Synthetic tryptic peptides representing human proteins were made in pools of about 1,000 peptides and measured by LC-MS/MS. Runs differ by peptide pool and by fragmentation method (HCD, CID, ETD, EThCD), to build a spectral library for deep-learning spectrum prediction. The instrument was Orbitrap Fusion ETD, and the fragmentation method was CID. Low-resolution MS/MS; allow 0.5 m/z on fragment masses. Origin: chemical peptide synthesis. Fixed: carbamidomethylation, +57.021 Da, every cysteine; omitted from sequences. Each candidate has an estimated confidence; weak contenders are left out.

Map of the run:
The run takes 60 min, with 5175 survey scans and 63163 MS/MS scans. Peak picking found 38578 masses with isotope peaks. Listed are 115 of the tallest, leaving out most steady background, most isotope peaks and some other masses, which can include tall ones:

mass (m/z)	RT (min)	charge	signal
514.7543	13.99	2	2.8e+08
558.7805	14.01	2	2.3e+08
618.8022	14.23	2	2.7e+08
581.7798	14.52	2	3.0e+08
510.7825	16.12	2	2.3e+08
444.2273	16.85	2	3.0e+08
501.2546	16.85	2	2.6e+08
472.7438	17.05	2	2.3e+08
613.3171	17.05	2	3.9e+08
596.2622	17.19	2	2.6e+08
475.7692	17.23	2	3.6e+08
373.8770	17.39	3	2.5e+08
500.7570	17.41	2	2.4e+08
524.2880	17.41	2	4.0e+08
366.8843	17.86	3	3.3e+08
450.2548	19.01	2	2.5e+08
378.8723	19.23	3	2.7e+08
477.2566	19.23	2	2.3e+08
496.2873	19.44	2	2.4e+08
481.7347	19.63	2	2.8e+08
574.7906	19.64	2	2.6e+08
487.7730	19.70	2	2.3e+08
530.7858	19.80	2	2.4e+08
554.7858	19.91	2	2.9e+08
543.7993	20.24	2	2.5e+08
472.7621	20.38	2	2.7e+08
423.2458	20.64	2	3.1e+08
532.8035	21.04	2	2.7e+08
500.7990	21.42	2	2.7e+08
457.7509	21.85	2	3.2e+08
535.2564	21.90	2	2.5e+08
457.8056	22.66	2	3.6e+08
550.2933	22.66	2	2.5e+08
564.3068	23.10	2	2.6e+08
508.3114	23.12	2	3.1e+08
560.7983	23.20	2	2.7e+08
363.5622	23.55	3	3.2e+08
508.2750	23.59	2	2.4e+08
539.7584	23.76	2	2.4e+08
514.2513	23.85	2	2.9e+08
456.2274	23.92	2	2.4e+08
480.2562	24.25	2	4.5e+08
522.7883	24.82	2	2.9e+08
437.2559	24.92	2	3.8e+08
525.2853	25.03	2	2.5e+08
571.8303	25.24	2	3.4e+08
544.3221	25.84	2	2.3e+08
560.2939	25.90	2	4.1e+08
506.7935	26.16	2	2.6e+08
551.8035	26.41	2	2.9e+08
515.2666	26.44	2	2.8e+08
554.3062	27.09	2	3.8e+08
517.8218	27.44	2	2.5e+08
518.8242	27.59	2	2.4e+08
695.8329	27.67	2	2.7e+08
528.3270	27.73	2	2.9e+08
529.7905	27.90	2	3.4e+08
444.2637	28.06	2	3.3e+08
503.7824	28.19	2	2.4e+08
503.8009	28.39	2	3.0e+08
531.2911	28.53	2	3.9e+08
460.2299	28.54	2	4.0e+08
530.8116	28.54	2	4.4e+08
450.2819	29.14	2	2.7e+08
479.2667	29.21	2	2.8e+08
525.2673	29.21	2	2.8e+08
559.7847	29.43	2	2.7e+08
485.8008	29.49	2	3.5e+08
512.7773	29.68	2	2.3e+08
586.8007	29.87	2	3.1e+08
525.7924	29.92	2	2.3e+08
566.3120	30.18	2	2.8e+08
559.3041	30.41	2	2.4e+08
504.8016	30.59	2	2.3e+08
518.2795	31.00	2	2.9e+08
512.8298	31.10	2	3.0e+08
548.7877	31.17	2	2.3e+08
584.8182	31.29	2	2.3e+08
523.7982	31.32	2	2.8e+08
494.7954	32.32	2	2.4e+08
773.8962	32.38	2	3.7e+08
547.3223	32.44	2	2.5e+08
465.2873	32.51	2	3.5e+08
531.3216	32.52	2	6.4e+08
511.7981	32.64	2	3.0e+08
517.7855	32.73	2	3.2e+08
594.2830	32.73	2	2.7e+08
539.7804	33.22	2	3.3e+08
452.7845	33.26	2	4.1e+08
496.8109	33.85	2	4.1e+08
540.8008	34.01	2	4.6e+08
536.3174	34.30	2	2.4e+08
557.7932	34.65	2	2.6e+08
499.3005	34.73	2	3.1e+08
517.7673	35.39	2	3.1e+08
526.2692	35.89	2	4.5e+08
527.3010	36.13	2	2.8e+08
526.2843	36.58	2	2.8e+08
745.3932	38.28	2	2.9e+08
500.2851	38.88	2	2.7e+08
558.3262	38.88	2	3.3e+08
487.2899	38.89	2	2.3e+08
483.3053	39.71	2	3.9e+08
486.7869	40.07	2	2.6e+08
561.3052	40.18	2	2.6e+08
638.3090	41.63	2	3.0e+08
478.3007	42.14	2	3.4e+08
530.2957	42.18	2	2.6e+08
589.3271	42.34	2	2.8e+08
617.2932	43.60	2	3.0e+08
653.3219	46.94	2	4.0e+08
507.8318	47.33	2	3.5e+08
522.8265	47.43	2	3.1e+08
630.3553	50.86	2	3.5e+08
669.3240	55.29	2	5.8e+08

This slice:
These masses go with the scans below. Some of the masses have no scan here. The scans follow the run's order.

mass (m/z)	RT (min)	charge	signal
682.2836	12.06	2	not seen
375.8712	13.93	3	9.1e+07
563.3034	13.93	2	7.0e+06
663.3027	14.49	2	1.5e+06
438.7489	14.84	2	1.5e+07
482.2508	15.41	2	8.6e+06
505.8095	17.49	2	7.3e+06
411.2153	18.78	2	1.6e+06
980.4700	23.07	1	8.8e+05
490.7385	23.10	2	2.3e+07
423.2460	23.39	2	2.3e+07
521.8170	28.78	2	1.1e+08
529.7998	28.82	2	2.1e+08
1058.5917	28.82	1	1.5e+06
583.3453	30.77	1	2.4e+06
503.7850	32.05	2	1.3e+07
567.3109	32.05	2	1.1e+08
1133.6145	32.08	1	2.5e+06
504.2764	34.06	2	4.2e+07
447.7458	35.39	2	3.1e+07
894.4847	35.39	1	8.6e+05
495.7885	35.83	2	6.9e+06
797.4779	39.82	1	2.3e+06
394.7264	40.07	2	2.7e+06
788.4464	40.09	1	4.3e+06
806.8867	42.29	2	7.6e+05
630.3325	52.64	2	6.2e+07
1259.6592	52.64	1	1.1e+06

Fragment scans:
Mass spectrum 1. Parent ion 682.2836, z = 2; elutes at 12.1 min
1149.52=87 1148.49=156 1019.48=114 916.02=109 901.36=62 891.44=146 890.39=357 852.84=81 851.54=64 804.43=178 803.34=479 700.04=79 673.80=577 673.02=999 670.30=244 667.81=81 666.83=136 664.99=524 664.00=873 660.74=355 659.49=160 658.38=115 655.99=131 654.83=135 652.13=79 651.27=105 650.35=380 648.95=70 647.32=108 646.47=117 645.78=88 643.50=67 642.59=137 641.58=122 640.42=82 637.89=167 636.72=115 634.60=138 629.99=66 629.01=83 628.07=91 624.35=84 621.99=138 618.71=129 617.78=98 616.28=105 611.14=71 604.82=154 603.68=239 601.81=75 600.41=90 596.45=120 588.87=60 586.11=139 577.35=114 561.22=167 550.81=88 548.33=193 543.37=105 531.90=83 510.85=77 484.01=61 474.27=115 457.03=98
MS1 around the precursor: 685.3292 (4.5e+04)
Rank 1: SQEESPEGDTER
Confidence in the match: 0.99
Ions assigned: b4-NH3 457.03; b4 474.27; b5 561.22; y5 577.35; b6 658.38; prec-H2O++ 673.02; y7 803.34; y7 13C 804.43; y8 890.39; y8 13C 891.44; y9 1019.48; y10 1148.49; y10 13C 1149.52

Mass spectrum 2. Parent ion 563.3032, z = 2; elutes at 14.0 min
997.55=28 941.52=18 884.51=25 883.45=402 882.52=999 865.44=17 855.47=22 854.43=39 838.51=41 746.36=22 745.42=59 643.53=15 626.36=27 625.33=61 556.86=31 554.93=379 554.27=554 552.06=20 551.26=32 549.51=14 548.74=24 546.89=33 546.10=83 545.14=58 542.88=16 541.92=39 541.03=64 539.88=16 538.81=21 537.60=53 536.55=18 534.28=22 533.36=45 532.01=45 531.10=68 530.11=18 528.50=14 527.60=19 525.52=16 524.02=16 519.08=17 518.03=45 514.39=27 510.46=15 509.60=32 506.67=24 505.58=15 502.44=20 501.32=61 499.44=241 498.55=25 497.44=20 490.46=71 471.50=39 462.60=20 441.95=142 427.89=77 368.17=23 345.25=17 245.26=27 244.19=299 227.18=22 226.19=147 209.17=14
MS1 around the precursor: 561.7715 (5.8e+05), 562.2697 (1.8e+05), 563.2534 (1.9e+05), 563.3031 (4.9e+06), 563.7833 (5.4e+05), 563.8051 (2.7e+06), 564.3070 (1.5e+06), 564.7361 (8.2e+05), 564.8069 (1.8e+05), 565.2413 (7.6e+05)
Rank 1: LACRPFHPK
Confidence in the match: 0.99
Ions assigned: y2-H2O 226.19; y2 244.19; b7++ 441.95; b4 501.32; b4 13C 502.44; prec-H2O++ 554.27; y5 625.33; y5 13C 626.36; b6 745.42; b6 13C 746.36; b7 882.52; b7 13C 883.45

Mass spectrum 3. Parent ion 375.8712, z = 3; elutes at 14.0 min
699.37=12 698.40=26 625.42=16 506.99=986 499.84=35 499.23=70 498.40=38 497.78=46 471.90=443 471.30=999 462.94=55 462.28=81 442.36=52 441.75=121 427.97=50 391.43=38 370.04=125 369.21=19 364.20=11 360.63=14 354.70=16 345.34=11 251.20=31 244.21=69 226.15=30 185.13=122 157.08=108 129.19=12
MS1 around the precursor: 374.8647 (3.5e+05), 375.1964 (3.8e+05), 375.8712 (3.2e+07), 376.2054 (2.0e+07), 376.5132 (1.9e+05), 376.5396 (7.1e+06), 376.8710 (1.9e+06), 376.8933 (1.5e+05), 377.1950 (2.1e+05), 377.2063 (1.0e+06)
The same neutral mass as scan 2, at another charge and at about the same time. The peaks in common include scan 2's b7++, y2 and y5.
Rank 1: LACRPFHPK
Confidence in the match: 0.99
Ions assigned: a2 157.08; b2 185.13; y2-H2O 226.15; y2 244.21; b4++ 251.20; prec-H2O+++ 370.04; y6++ 391.43; b7++ 441.75; y7-H2O++ 462.28; y7++ 471.30; y8++ 506.99; y5 625.42

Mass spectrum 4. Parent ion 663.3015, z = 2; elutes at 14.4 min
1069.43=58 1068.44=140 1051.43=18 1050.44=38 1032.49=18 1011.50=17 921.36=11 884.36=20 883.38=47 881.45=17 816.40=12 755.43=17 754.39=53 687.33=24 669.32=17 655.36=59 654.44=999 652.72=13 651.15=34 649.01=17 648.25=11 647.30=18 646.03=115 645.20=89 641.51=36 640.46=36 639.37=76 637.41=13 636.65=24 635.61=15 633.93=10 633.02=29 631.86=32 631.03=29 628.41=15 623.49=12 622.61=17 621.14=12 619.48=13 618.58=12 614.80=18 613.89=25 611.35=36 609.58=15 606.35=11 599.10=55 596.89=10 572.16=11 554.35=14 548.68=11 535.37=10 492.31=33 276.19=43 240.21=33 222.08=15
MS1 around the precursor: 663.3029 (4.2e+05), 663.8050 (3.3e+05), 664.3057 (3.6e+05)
Rank 1: EKGQEDFSETR
Confidence in the match: 0.99
Ions assigned: b2-H2O 240.21; y2 276.19; y4 492.31; y5 639.37; y5 13C 640.46; prec-H2O++ 654.44; b6 687.33; y6 754.39; y6 13C 755.43; y7 883.38; y7 13C 884.36; y9 1068.44; y9 13C 1069.43

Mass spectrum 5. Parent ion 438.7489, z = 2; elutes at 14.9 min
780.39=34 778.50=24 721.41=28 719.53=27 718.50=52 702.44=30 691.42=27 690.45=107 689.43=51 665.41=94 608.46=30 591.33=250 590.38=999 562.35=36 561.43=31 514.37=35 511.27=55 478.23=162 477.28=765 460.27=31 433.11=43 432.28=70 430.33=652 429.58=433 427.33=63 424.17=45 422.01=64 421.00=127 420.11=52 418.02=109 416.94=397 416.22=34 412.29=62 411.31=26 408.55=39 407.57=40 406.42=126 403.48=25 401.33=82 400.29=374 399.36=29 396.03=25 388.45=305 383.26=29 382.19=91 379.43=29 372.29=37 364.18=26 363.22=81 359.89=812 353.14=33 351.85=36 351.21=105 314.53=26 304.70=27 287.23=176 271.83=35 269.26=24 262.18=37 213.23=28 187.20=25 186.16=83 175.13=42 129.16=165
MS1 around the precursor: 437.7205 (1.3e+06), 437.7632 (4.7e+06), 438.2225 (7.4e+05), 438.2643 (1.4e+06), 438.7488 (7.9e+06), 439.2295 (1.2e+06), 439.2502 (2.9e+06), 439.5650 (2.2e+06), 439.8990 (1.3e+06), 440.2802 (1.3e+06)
Rank 1: TGKINTSR
Confidence in the match: 0.99
Ions assigned: y1 175.13; y2 262.18; b3-H2O 269.26; b3 287.23; y6++ 359.89; y3 363.22; y3 13C 364.18; a4 372.29; b4-H2O 382.19; y7++ 388.45; b4 400.29; b4 13C 401.33; prec-H2O++ 429.58; y4-NH3 460.27; y4 477.28; y4 13C 478.23; b5 514.37; y5 590.38; y5 13C 591.33; b7 702.44; y6 718.50; y6 13C 719.53

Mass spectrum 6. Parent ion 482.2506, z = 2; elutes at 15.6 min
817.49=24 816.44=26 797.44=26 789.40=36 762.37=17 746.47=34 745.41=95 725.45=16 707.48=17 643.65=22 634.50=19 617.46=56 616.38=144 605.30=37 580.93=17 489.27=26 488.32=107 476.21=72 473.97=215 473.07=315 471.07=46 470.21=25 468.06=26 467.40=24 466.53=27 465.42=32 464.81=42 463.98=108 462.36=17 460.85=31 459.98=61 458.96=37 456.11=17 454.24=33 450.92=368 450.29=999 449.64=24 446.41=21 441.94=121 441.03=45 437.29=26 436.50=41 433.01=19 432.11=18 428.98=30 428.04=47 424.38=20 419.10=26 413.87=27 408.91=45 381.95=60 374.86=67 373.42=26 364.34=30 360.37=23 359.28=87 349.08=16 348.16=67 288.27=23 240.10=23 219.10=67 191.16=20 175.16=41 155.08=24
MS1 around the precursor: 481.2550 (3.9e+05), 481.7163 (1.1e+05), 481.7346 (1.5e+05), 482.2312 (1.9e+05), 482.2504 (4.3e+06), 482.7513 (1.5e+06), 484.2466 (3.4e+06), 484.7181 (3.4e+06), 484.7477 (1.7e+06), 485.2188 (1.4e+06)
Rank 1: M(ox)AEKEALR
Confidence in the match: 0.99
Ions assigned: y1 175.16; a2 191.16; b2 219.10; y2 288.27; b3 348.16; y3 359.28; y3 13C 360.37; y4-H2O 470.21; prec-H2O++ 473.07; b4 476.21; y4 488.32; y4 13C 489.27; b5 605.30; y5 616.38; y5 13C 617.46; y6 745.41; y6 13C 746.47; b7 789.40; y7 816.44

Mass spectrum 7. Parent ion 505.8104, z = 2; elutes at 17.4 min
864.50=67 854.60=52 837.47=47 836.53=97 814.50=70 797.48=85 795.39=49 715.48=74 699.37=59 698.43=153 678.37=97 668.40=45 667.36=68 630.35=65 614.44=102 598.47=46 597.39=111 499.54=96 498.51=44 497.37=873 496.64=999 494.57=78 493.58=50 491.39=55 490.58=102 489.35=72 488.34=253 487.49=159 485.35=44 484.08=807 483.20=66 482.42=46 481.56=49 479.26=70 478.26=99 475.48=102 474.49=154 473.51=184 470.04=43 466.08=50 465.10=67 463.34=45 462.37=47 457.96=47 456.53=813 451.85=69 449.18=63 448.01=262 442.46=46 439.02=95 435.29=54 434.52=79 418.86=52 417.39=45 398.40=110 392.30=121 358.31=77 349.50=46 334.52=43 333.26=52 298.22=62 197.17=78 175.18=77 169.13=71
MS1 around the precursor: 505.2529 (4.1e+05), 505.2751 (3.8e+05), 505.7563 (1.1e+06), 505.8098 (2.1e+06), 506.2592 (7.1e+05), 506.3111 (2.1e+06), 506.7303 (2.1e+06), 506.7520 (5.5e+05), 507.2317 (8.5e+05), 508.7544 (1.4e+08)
Rank 1: VPVTPRVSR
Confidence in the match: 0.95
Ions assigned: a2 169.13; y1 175.18; b2 197.17; y8++ 456.53; prec-H2O++ 496.64; y5-NH3 597.39; y5-NH3 13C 598.47; y5 614.44; y6-NH3 698.43; y6-NH3 13C 699.37; y6 715.48; y7-NH3 797.48; y7 814.50; b8 836.53; b8 13C 837.47

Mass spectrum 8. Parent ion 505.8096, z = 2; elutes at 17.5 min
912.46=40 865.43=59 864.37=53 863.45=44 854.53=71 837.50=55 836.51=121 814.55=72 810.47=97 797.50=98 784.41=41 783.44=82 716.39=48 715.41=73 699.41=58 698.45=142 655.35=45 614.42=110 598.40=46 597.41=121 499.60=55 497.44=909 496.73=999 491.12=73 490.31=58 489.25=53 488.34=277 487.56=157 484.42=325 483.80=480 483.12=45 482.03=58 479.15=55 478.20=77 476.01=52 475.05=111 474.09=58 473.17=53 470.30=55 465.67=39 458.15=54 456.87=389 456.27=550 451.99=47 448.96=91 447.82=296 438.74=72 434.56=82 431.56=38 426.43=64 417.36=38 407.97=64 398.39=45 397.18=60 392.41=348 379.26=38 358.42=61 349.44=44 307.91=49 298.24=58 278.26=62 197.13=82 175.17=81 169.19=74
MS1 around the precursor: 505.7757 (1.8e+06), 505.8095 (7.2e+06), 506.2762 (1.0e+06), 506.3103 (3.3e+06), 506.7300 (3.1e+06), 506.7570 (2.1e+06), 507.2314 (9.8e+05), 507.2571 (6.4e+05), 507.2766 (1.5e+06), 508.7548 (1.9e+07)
Same precursor as scan 7 and at about the same time. The peaks in common include scan 7's b2, b8, y1, y5, y6, y7 and y8++.
Rank 1: VPVTPRVSR
Confidence in the match: 0.98
Ions assigned: a2 169.19; y1 175.17; b2 197.13; b3-H2O 278.26; b4-H2O 379.26; b4 397.18; y8++ 456.27; prec-H2O++ 496.73; y5-NH3 597.41; y5-NH3 13C 598.40; y5 614.42; y6-NH3 698.45; y6-NH3 13C 699.41; y6 715.41; y7-NH3 797.50; y7 814.55; b8 836.51; b8 13C 837.50

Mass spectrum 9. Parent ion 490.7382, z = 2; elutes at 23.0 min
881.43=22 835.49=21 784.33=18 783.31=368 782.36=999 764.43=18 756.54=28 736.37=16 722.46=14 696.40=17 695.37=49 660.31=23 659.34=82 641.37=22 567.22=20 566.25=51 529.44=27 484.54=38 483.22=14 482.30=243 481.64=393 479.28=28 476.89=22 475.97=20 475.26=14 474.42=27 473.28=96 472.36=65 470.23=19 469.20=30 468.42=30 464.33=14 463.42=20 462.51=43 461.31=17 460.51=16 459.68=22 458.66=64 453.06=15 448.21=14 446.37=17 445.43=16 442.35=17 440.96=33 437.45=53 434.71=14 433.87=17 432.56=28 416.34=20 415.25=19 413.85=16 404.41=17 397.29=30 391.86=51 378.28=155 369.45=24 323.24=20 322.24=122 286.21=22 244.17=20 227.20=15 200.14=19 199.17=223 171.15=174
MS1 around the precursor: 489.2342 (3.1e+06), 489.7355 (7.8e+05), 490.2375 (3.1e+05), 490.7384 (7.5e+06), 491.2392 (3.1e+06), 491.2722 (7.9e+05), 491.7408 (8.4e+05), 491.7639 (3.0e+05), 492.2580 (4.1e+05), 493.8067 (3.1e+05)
Rank 1: VVSEEDFR
Confidence in the match: 0.99
Ions assigned: a2 171.15; b2 199.17; b3 286.21; y2 322.24; y6++ 391.86; b4-H2O 397.29; prec-H2O++ 481.64; y4 566.25; y4 13C 567.22; b6-H2O 641.37; b6 659.34; b6 13C 660.31; y5 695.37; y5 13C 696.40; y6 782.36; y6 13C 783.31; y7 881.43

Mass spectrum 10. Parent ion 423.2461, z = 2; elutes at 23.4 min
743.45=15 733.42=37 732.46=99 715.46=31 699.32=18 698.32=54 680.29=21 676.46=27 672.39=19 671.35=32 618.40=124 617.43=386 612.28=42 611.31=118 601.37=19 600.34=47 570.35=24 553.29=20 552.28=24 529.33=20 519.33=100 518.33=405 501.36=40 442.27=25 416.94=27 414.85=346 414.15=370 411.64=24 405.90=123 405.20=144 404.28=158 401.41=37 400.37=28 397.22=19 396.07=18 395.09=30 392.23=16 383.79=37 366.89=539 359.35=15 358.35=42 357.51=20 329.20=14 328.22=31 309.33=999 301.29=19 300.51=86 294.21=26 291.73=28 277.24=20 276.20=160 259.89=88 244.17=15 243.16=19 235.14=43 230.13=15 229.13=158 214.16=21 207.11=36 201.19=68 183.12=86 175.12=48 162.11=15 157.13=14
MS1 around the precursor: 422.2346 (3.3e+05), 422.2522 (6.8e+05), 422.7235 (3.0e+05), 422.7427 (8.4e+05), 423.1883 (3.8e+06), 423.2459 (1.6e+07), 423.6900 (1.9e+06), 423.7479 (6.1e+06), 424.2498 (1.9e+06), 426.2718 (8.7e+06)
Rank 1: LDVNKTR
Confidence in the match: 0.60
Runners-up: IDVNKTR (0.40)
Ions assigned for the leading candidate: y1 175.12; a2 201.19; b2 229.13; y4++ 259.89; y2 276.20; y5++ 309.33; b3 328.22; y6++ 366.89; y3 404.28; prec-H2O++ 414.15; b4 442.27; y4-NH3 501.36; y4 518.33; y4 13C 519.33; b5-H2O 552.28; b5 570.35; y5-NH3 600.34; y5-NH3 13C 601.37; y5 617.43; y5 13C 618.40; b6 671.35; y6-NH3 715.46; y6 732.46; y6 13C 733.42

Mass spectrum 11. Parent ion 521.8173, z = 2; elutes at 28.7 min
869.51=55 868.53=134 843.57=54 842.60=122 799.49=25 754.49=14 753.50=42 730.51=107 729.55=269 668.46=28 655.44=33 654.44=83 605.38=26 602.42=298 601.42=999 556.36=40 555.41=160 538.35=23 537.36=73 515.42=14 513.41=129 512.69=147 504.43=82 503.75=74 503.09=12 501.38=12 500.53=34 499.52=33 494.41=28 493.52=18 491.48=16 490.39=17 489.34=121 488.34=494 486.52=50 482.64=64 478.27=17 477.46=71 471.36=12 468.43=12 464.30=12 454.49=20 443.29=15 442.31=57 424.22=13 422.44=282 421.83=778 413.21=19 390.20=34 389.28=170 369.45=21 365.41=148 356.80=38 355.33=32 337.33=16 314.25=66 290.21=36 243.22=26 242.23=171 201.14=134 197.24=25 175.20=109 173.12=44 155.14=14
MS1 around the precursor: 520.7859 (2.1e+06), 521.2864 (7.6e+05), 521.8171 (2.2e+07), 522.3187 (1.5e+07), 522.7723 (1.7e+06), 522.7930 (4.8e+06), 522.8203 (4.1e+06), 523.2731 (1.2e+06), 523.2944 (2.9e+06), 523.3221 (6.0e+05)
Rank 1: AELKLVVDR
Confidence in the match: 0.99
Ions assigned: a2 173.12; y1 175.20; b2 201.14; y2 290.21; b3 314.25; y6++ 365.41; y3 389.28; y3 13C 390.20; y7++ 421.83; b4 442.31; b4 13C 443.29; y8++ 486.52; y4 488.34; y4 13C 489.34; prec-H2O++ 512.69; b5-H2O 537.36; b5 555.41; b5 13C 556.36; y5 601.42; y5 13C 602.42; b6 654.44; b6 13C 655.44; y6 729.55; y6 13C 730.51; b7 753.50; b7 13C 754.49; y7 842.60; y7 13C 843.57; b8 868.53; b8 13C 869.51

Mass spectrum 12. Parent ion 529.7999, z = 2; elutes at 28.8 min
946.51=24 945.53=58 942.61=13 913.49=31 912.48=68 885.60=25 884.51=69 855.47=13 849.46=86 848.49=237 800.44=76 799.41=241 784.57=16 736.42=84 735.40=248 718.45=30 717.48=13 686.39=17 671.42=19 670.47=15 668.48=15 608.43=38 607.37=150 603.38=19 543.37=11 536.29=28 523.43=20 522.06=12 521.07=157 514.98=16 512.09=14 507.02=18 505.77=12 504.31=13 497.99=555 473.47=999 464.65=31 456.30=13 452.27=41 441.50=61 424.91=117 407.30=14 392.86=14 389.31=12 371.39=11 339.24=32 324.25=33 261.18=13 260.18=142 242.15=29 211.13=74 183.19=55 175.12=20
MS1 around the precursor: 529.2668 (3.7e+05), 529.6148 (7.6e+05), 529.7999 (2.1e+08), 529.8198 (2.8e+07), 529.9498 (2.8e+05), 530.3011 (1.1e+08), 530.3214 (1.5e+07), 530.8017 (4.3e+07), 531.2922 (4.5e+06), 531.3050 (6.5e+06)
Rank 1: LPIQAM(ox)EIK
Confidence in the match: 0.99
Ions assigned: a2 183.19; b2 211.13; y2-H2O 242.15; y2 260.18; b3 324.25; y7++ 424.91; b4 452.27; y8++ 473.47; prec-H2O++ 521.07; b5 523.43; y4 536.29; y5 607.37; y5 13C 608.43; y6-NH3 718.45; y6 735.40; y6 13C 736.42; b7 799.41; b7 13C 800.44; y7 848.49; y7 13C 849.46; a8 884.51; b8 912.48; b8 13C 913.49; y8 945.53; y8 13C 946.51

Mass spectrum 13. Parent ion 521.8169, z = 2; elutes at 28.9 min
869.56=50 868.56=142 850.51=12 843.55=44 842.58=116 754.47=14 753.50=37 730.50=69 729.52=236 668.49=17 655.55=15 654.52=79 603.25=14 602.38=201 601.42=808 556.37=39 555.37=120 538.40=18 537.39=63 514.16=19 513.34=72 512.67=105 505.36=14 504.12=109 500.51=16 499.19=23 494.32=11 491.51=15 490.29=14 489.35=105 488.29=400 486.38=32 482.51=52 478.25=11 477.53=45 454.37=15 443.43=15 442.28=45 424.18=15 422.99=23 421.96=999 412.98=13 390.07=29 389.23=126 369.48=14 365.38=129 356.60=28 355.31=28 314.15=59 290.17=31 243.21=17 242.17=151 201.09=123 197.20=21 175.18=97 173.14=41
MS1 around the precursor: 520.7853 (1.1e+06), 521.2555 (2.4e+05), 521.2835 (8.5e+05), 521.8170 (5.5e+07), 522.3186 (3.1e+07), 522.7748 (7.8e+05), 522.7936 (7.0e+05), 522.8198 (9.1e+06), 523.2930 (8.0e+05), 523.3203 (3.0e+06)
Same precursor as scan 11 and at about the same time. Recurring here: scan 11's y3, y4, y5, y6, y6++, y7, y7++ and y8++.
Rank 1: AELKLVVDR
Confidence in the match: 0.99
Ions assigned: a2 173.14; y1 175.18; b2 201.09; y2 290.17; b3 314.15; y6++ 365.38; y3 389.23; y3 13C 390.07; y7++ 421.96; b4 442.28; b4 13C 443.43; y8++ 486.38; y4 488.29; y4 13C 489.35; prec-H2O++ 512.67; b5-H2O 537.39; b5 555.37; b5 13C 556.37; y5 601.42; y5 13C 602.38; b6 654.52; b6 13C 655.55; y6 729.52; y6 13C 730.50; b7 753.50; b7 13C 754.47; y7 842.58; y7 13C 843.55; b8 868.56; b8 13C 869.56

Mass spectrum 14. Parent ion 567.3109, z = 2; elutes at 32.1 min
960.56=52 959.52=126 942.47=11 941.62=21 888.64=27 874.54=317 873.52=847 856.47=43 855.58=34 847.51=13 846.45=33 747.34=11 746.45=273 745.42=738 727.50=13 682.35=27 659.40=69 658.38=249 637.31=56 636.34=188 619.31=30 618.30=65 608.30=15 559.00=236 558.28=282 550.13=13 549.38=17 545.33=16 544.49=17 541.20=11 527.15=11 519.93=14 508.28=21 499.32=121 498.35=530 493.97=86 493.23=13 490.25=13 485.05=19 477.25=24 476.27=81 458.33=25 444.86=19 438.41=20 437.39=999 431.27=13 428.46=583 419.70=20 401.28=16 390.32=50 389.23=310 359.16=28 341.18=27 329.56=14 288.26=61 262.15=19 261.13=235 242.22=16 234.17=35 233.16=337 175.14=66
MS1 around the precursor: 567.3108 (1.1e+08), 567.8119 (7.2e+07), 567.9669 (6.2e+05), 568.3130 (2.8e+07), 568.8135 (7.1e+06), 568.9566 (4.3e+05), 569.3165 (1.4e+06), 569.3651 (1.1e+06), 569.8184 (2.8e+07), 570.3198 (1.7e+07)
Rank 1: FIQSCPIIR
Confidence in the match: 0.99
Ions assigned: y1 175.14; a2 233.16; b2 261.13; y2 288.26; b3 389.23; b3 13C 390.32; y3 401.28; y7-H2O++ 428.46; y7++ 437.39; b4-H2O 458.33; b4 476.27; b4 13C 477.25; y8++ 493.97; y4 498.35; y4 13C 499.32; prec-H2O++ 558.28; b5-H2O 618.30; b5 636.34; b5 13C 637.31; y5 658.38; y5 13C 659.40; y6 745.42; y6 13C 746.45; b7 846.45; b7 13C 847.51; y7-H2O 855.58; y7-NH3 856.47; y7 873.52; y7 13C 874.54; b8-H2O 941.62; b8 959.52; b8 13C 960.56

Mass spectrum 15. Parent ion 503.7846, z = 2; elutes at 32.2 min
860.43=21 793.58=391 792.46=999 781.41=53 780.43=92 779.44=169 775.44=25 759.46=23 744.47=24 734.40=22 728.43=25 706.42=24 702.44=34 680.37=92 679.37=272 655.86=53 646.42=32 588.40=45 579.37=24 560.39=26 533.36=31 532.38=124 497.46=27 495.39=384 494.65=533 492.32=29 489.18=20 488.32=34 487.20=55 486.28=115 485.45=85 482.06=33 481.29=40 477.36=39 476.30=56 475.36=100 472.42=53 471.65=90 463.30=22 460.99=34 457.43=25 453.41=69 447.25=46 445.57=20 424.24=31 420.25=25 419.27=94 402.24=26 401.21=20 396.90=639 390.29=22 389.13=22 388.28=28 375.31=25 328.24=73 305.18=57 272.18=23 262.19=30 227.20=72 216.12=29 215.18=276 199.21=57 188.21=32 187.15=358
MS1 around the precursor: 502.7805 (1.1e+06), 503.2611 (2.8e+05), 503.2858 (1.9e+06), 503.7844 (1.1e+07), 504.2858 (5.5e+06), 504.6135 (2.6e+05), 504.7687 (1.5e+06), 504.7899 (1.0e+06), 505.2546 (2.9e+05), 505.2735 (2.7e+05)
Rank 1: TLLM(ox)LNGTK
Confidence in the match: 0.99
Ions assigned: a2 187.15; b2 215.18; y3 305.18; b3 328.24; y7++ 396.90; y4-H2O 401.21; y4-NH3 402.24; y4 419.27; y4 13C 420.25; b4 475.36; prec-H2O++ 494.65; y5 532.38; y5 13C 533.36; a5 560.39; b5 588.40; y6 679.37; y6 13C 680.37; b6 702.44; b7 759.46; y7-NH3 775.44; y7 792.46; y7 13C 793.58; b8 860.43

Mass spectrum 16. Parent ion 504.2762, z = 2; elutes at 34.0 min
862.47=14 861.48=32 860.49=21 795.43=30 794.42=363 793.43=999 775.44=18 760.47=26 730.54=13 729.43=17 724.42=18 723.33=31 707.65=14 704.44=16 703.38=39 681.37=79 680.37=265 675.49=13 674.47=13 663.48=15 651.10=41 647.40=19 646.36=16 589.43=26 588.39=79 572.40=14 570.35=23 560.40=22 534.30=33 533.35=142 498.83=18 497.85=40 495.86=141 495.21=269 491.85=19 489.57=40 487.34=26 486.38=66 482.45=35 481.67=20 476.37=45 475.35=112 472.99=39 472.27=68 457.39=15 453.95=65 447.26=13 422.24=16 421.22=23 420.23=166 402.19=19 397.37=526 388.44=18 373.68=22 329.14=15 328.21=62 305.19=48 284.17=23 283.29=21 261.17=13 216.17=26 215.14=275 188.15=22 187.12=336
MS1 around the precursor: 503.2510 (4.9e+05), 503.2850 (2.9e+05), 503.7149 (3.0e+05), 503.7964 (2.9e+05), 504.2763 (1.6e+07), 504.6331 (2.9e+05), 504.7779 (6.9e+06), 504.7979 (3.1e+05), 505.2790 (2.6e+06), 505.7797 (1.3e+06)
Compared with scan 15, this peptide measures about 0.98 Da heavier. Shared peaks include that scan's b2, b3, b4, b5, y3 and y7++.
Rank 1: TLLM(ox)LN(deam)GTK
Confidence in the match: 0.99
Ions assigned: a2 187.12; b2 215.14; y3 305.19; b3 328.21; y7++ 397.37; y4 420.23; y4 13C 421.22; y8++ 453.95; b4 475.35; b4 13C 476.37; prec-H2O++ 495.21; y5 533.35; y5 13C 534.30; a5 560.40; b5-H2O 570.35; b5 588.39; b5 13C 589.43; y6 680.37; y6 13C 681.37; b6 703.38; b6 13C 704.44; b7 760.47; y7 793.43; y7 13C 794.42; b8 861.48; b8 13C 862.47

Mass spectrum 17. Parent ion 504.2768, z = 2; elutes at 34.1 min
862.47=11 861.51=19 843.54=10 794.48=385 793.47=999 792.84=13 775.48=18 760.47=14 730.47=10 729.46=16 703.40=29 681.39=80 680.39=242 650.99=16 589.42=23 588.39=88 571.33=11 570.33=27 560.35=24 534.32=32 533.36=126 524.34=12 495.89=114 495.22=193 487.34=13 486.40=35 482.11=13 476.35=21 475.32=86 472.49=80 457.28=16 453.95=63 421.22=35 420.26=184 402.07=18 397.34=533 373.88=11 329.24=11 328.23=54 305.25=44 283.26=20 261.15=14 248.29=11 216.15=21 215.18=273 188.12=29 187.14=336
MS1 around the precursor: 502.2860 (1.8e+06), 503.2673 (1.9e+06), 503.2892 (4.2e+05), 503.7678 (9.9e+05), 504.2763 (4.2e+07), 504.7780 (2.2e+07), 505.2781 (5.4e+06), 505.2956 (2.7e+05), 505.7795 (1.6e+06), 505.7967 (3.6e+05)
Same precursor as scan 16 and at about the same time. Recurring here: that scan's b8, y3, y4, y5, y6, y7, y7++ and y8++.
Rank 1: TLLM(ox)LN(deam)GTK
Confidence in the match: 0.99
Ions assigned: a2 187.14; b2 215.18; y3 305.25; b3 328.23; y7++ 397.34; y4 420.26; y4 13C 421.22; y8++ 453.95; b4 475.32; b4 13C 476.35; prec-H2O++ 495.22; y5 533.36; y5 13C 534.32; a5 560.35; b5-H2O 570.33; b5-H2O 13C 571.33; b5 588.39; b5 13C 589.42; y6 680.39; y6 13C 681.39; b6 703.40; b7 760.47; y7 793.47; y7 13C 794.48; b8 861.51; b8 13C 862.47

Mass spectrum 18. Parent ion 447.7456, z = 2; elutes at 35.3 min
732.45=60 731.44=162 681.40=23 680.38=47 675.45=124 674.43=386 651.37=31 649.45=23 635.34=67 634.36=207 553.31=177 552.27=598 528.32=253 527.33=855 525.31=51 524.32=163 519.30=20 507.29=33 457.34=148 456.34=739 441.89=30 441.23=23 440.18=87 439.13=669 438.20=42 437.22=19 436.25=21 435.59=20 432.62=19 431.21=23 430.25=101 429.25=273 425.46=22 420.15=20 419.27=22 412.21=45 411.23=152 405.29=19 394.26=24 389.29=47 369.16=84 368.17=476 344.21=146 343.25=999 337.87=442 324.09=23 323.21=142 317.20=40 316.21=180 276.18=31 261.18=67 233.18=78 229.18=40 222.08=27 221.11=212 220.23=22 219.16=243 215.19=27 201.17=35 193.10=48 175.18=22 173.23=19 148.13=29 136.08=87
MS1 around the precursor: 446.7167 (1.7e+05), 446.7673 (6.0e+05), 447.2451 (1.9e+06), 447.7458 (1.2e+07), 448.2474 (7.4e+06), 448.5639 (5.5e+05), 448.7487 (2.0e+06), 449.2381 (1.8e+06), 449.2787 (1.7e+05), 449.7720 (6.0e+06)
Rank 1: YGFALPAR
Confidence in the match: 0.99
Ions assigned: y1 175.18; a2 193.10; b2 221.11; y6++ 337.87; y3 343.25; b3 368.17; b3 13C 369.16; a4 411.23; y4 456.34; y4 13C 457.34; a5 524.32; y5 527.33; y5 13C 528.32; b5 552.27; b5 13C 553.31; b6 649.45; y6 674.43; y6 13C 675.45; y7 731.44; y7 13C 732.45

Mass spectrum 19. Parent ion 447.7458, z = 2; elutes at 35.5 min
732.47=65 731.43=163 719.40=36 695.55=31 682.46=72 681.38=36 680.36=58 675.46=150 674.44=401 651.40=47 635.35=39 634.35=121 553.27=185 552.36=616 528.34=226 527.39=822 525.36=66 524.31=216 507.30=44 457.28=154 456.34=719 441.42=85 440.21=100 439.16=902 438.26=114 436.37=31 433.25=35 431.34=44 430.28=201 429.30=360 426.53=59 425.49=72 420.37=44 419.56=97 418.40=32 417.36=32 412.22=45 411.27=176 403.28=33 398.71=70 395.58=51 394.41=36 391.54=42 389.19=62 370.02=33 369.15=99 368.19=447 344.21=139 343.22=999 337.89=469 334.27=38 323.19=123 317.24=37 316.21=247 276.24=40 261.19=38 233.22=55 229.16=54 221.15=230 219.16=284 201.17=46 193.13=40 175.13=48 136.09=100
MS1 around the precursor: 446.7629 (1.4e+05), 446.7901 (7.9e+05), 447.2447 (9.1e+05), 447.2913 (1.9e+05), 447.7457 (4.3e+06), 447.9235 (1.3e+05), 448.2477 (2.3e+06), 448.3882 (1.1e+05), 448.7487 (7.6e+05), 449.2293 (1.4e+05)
The same precursor as scan 18 and at about the same time. The peaks in common include scan 18's b5, y1, y3, y4, y5, y6, y6++ and y7.
Rank 1: YGFALPAR
Confidence in the match: 0.99
Ions assigned: y1 175.13; a2 193.13; b2 221.15; y6++ 337.89; y3 343.22; b3 368.19; b3 13C 369.15; a4 411.27; y4 456.34; y4 13C 457.28; a5 524.31; y5 527.39; y5 13C 528.34; b5 552.36; b5 13C 553.27; y6 674.44; y6 13C 675.46; y7 731.43; y7 13C 732.47

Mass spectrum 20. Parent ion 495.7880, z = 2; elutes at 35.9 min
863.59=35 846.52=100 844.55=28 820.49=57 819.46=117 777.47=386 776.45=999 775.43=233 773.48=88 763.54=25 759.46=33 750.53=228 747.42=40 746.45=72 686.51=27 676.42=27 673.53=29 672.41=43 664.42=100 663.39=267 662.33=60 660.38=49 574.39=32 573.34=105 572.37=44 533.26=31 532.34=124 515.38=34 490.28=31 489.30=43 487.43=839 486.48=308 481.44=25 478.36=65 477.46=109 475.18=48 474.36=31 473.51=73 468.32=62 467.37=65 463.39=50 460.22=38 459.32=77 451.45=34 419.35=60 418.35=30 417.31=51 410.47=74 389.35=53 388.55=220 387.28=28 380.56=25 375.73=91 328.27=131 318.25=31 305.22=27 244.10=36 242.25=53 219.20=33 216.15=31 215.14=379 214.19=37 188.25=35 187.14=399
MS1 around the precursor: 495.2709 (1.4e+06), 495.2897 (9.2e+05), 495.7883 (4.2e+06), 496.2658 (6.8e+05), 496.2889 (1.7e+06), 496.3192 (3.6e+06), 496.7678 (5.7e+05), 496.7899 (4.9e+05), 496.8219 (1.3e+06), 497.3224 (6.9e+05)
Compared with scan 15, the neutral mass is about 15.99 Da lighter. Recurring here: scan 15's b2, b3, y3, y4 and y5. Moved by the same mass: scan 15's b4 to 459.32, b5 to 572.37, b6 to 686.51, b8 to 844.55, y6 to 663.39.
Rank 1: TLLMLNGTK
Confidence in the match: 0.98
Ions assigned: a2 187.14; b2 215.14; y3 305.22; b3 328.27; y4 419.35; b4 459.32; prec-H2O++ 486.48; y5-NH3 515.38; y5 532.34; y5 13C 533.26; b5 572.37; y6 663.39; y6 13C 664.42; b6 686.51; y7-NH3 759.46; y7 776.45; y7 13C 777.47; b8 844.55

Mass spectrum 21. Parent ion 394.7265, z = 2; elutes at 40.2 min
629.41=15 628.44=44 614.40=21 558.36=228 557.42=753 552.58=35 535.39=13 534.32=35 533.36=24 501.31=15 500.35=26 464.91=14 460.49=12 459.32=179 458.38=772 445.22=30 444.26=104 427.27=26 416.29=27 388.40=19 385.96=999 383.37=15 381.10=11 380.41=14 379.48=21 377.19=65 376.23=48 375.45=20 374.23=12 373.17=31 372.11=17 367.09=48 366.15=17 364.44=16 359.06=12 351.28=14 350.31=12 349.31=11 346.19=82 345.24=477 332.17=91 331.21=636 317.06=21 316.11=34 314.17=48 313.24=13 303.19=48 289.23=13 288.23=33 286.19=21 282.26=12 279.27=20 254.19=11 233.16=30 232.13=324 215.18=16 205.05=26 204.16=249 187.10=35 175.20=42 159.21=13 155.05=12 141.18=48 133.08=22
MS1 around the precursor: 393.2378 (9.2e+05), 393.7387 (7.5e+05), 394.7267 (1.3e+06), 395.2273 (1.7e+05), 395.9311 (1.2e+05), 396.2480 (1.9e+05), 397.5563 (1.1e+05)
Rank 1: CAVLGLR
Confidence in the match: 0.99
Ions assigned: a1 133.08; y1 175.20; a2 204.16; b2 232.13; y5++ 279.27; y2 288.23; a3 303.19; b3 331.21; y3 345.24; prec-H2O++ 385.96; a4 416.29; b4 444.26; b4 13C 445.22; y4 458.38; y4 13C 459.32; y5 557.42; y5 13C 558.36; b6 614.40; y6 628.44; y6 13C 629.41

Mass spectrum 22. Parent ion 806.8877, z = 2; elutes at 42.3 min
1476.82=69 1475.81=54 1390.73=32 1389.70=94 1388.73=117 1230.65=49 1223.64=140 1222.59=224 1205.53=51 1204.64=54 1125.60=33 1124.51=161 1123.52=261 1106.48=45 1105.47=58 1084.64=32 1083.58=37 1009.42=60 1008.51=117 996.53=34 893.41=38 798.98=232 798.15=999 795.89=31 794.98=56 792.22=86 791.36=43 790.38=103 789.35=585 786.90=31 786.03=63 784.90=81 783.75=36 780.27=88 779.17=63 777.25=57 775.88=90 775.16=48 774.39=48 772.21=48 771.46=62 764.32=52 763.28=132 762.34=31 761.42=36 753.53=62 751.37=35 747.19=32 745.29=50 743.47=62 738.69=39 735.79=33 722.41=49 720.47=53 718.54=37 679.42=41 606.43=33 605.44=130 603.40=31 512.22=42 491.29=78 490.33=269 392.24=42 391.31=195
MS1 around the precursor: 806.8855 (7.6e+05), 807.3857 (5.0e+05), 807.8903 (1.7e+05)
Rank 1: HSGTFSYLDDVPFK
Confidence in the match: 0.99
Ions assigned: y3 391.31; y3 13C 392.24; y4 490.33; y4 13C 491.29; b5-H2O 512.22; y5 605.44; y5 13C 606.43; y6 720.47; b7 780.27; prec-H2O++ 798.15; b8 893.41; y8 996.53; b9 1008.51; b9 13C 1009.42; y9 1083.58; y9 13C 1084.64; b10-H2O 1105.47; b10-H2O 13C 1106.48; b10 1123.52; b10 13C 1124.51; b11-H2O 1204.64; b11-H2O 13C 1205.53; b11 1222.59; b11 13C 1223.64; y10 1230.65; y12 1388.73; y12 13C 1389.70; y13 1475.81

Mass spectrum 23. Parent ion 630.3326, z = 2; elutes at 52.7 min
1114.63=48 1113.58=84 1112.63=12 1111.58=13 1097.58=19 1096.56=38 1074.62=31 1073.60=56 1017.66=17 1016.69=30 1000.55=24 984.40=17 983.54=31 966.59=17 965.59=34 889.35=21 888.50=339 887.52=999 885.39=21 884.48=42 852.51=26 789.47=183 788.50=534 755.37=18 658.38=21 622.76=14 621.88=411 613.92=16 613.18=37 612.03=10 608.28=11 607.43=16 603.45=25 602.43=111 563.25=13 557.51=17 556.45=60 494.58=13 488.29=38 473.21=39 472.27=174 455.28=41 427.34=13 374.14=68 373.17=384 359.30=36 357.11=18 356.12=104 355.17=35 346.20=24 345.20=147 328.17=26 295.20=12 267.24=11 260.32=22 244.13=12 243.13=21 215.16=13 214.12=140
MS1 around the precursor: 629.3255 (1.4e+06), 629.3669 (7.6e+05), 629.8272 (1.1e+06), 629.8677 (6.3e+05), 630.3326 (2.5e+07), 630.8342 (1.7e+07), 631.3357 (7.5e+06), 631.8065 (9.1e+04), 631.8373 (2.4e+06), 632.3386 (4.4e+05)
Rank 1: WWVWNEVIK
Confidence in the match: 0.99
Ions assigned: y2-NH3 243.13; y2 260.32; a2 345.20; b2-H2O 355.17; b2-NH3 356.12; b2-NH3 13C 357.11; y3 359.30; b2 373.17; b2 13C 374.14; b3 472.27; b3 13C 473.21; y4 488.29; y5 602.43; y5 13C 603.45; b4 658.38; y6 788.50; y6 13C 789.47; b6-NH3 884.48; b6-NH3 13C 885.39; y7 887.52; y7 13C 888.50; b7-NH3 983.54; b7-NH3 13C 984.40; b7 1000.55; y8 1073.60; y8 13C 1074.62; b8-NH3 1096.56; b8-NH3 13C 1097.58; b8 1113.58; b8 13C 1114.63

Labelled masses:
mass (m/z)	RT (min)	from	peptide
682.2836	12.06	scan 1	SQEESPEGDTER
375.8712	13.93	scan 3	LACRPFHPK
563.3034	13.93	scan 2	LACRPFHPK
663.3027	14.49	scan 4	EKGQEDFSETR
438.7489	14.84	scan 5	TGKINTSR
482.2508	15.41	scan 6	M(ox)AEKEALR
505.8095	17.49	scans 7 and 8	VPVTPRVSR
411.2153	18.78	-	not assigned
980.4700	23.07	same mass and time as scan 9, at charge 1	VVSEEDFR
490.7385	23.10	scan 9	VVSEEDFR
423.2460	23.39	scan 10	LDVNKTR (I or L uncertain)
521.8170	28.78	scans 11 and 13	AELKLVVDR
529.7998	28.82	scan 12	LPIQAM(ox)EIK
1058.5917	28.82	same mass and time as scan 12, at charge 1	LPIQAM(ox)EIK
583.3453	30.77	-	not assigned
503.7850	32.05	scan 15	TLLM(ox)LNGTK
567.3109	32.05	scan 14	FIQSCPIIR
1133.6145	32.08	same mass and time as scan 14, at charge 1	FIQSCPIIR
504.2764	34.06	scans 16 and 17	TLLM(ox)LN(deam)GTK
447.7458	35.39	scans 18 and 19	YGFALPAR
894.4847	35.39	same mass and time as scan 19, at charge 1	YGFALPAR
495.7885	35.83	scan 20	TLLMLNGTK
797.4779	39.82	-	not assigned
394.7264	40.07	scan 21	CAVLGLR
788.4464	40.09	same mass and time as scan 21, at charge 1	CAVLGLR
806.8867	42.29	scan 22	HSGTFSYLDDVPFK
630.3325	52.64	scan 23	WWVWNEVIK
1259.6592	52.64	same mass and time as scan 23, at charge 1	WWVWNEVIK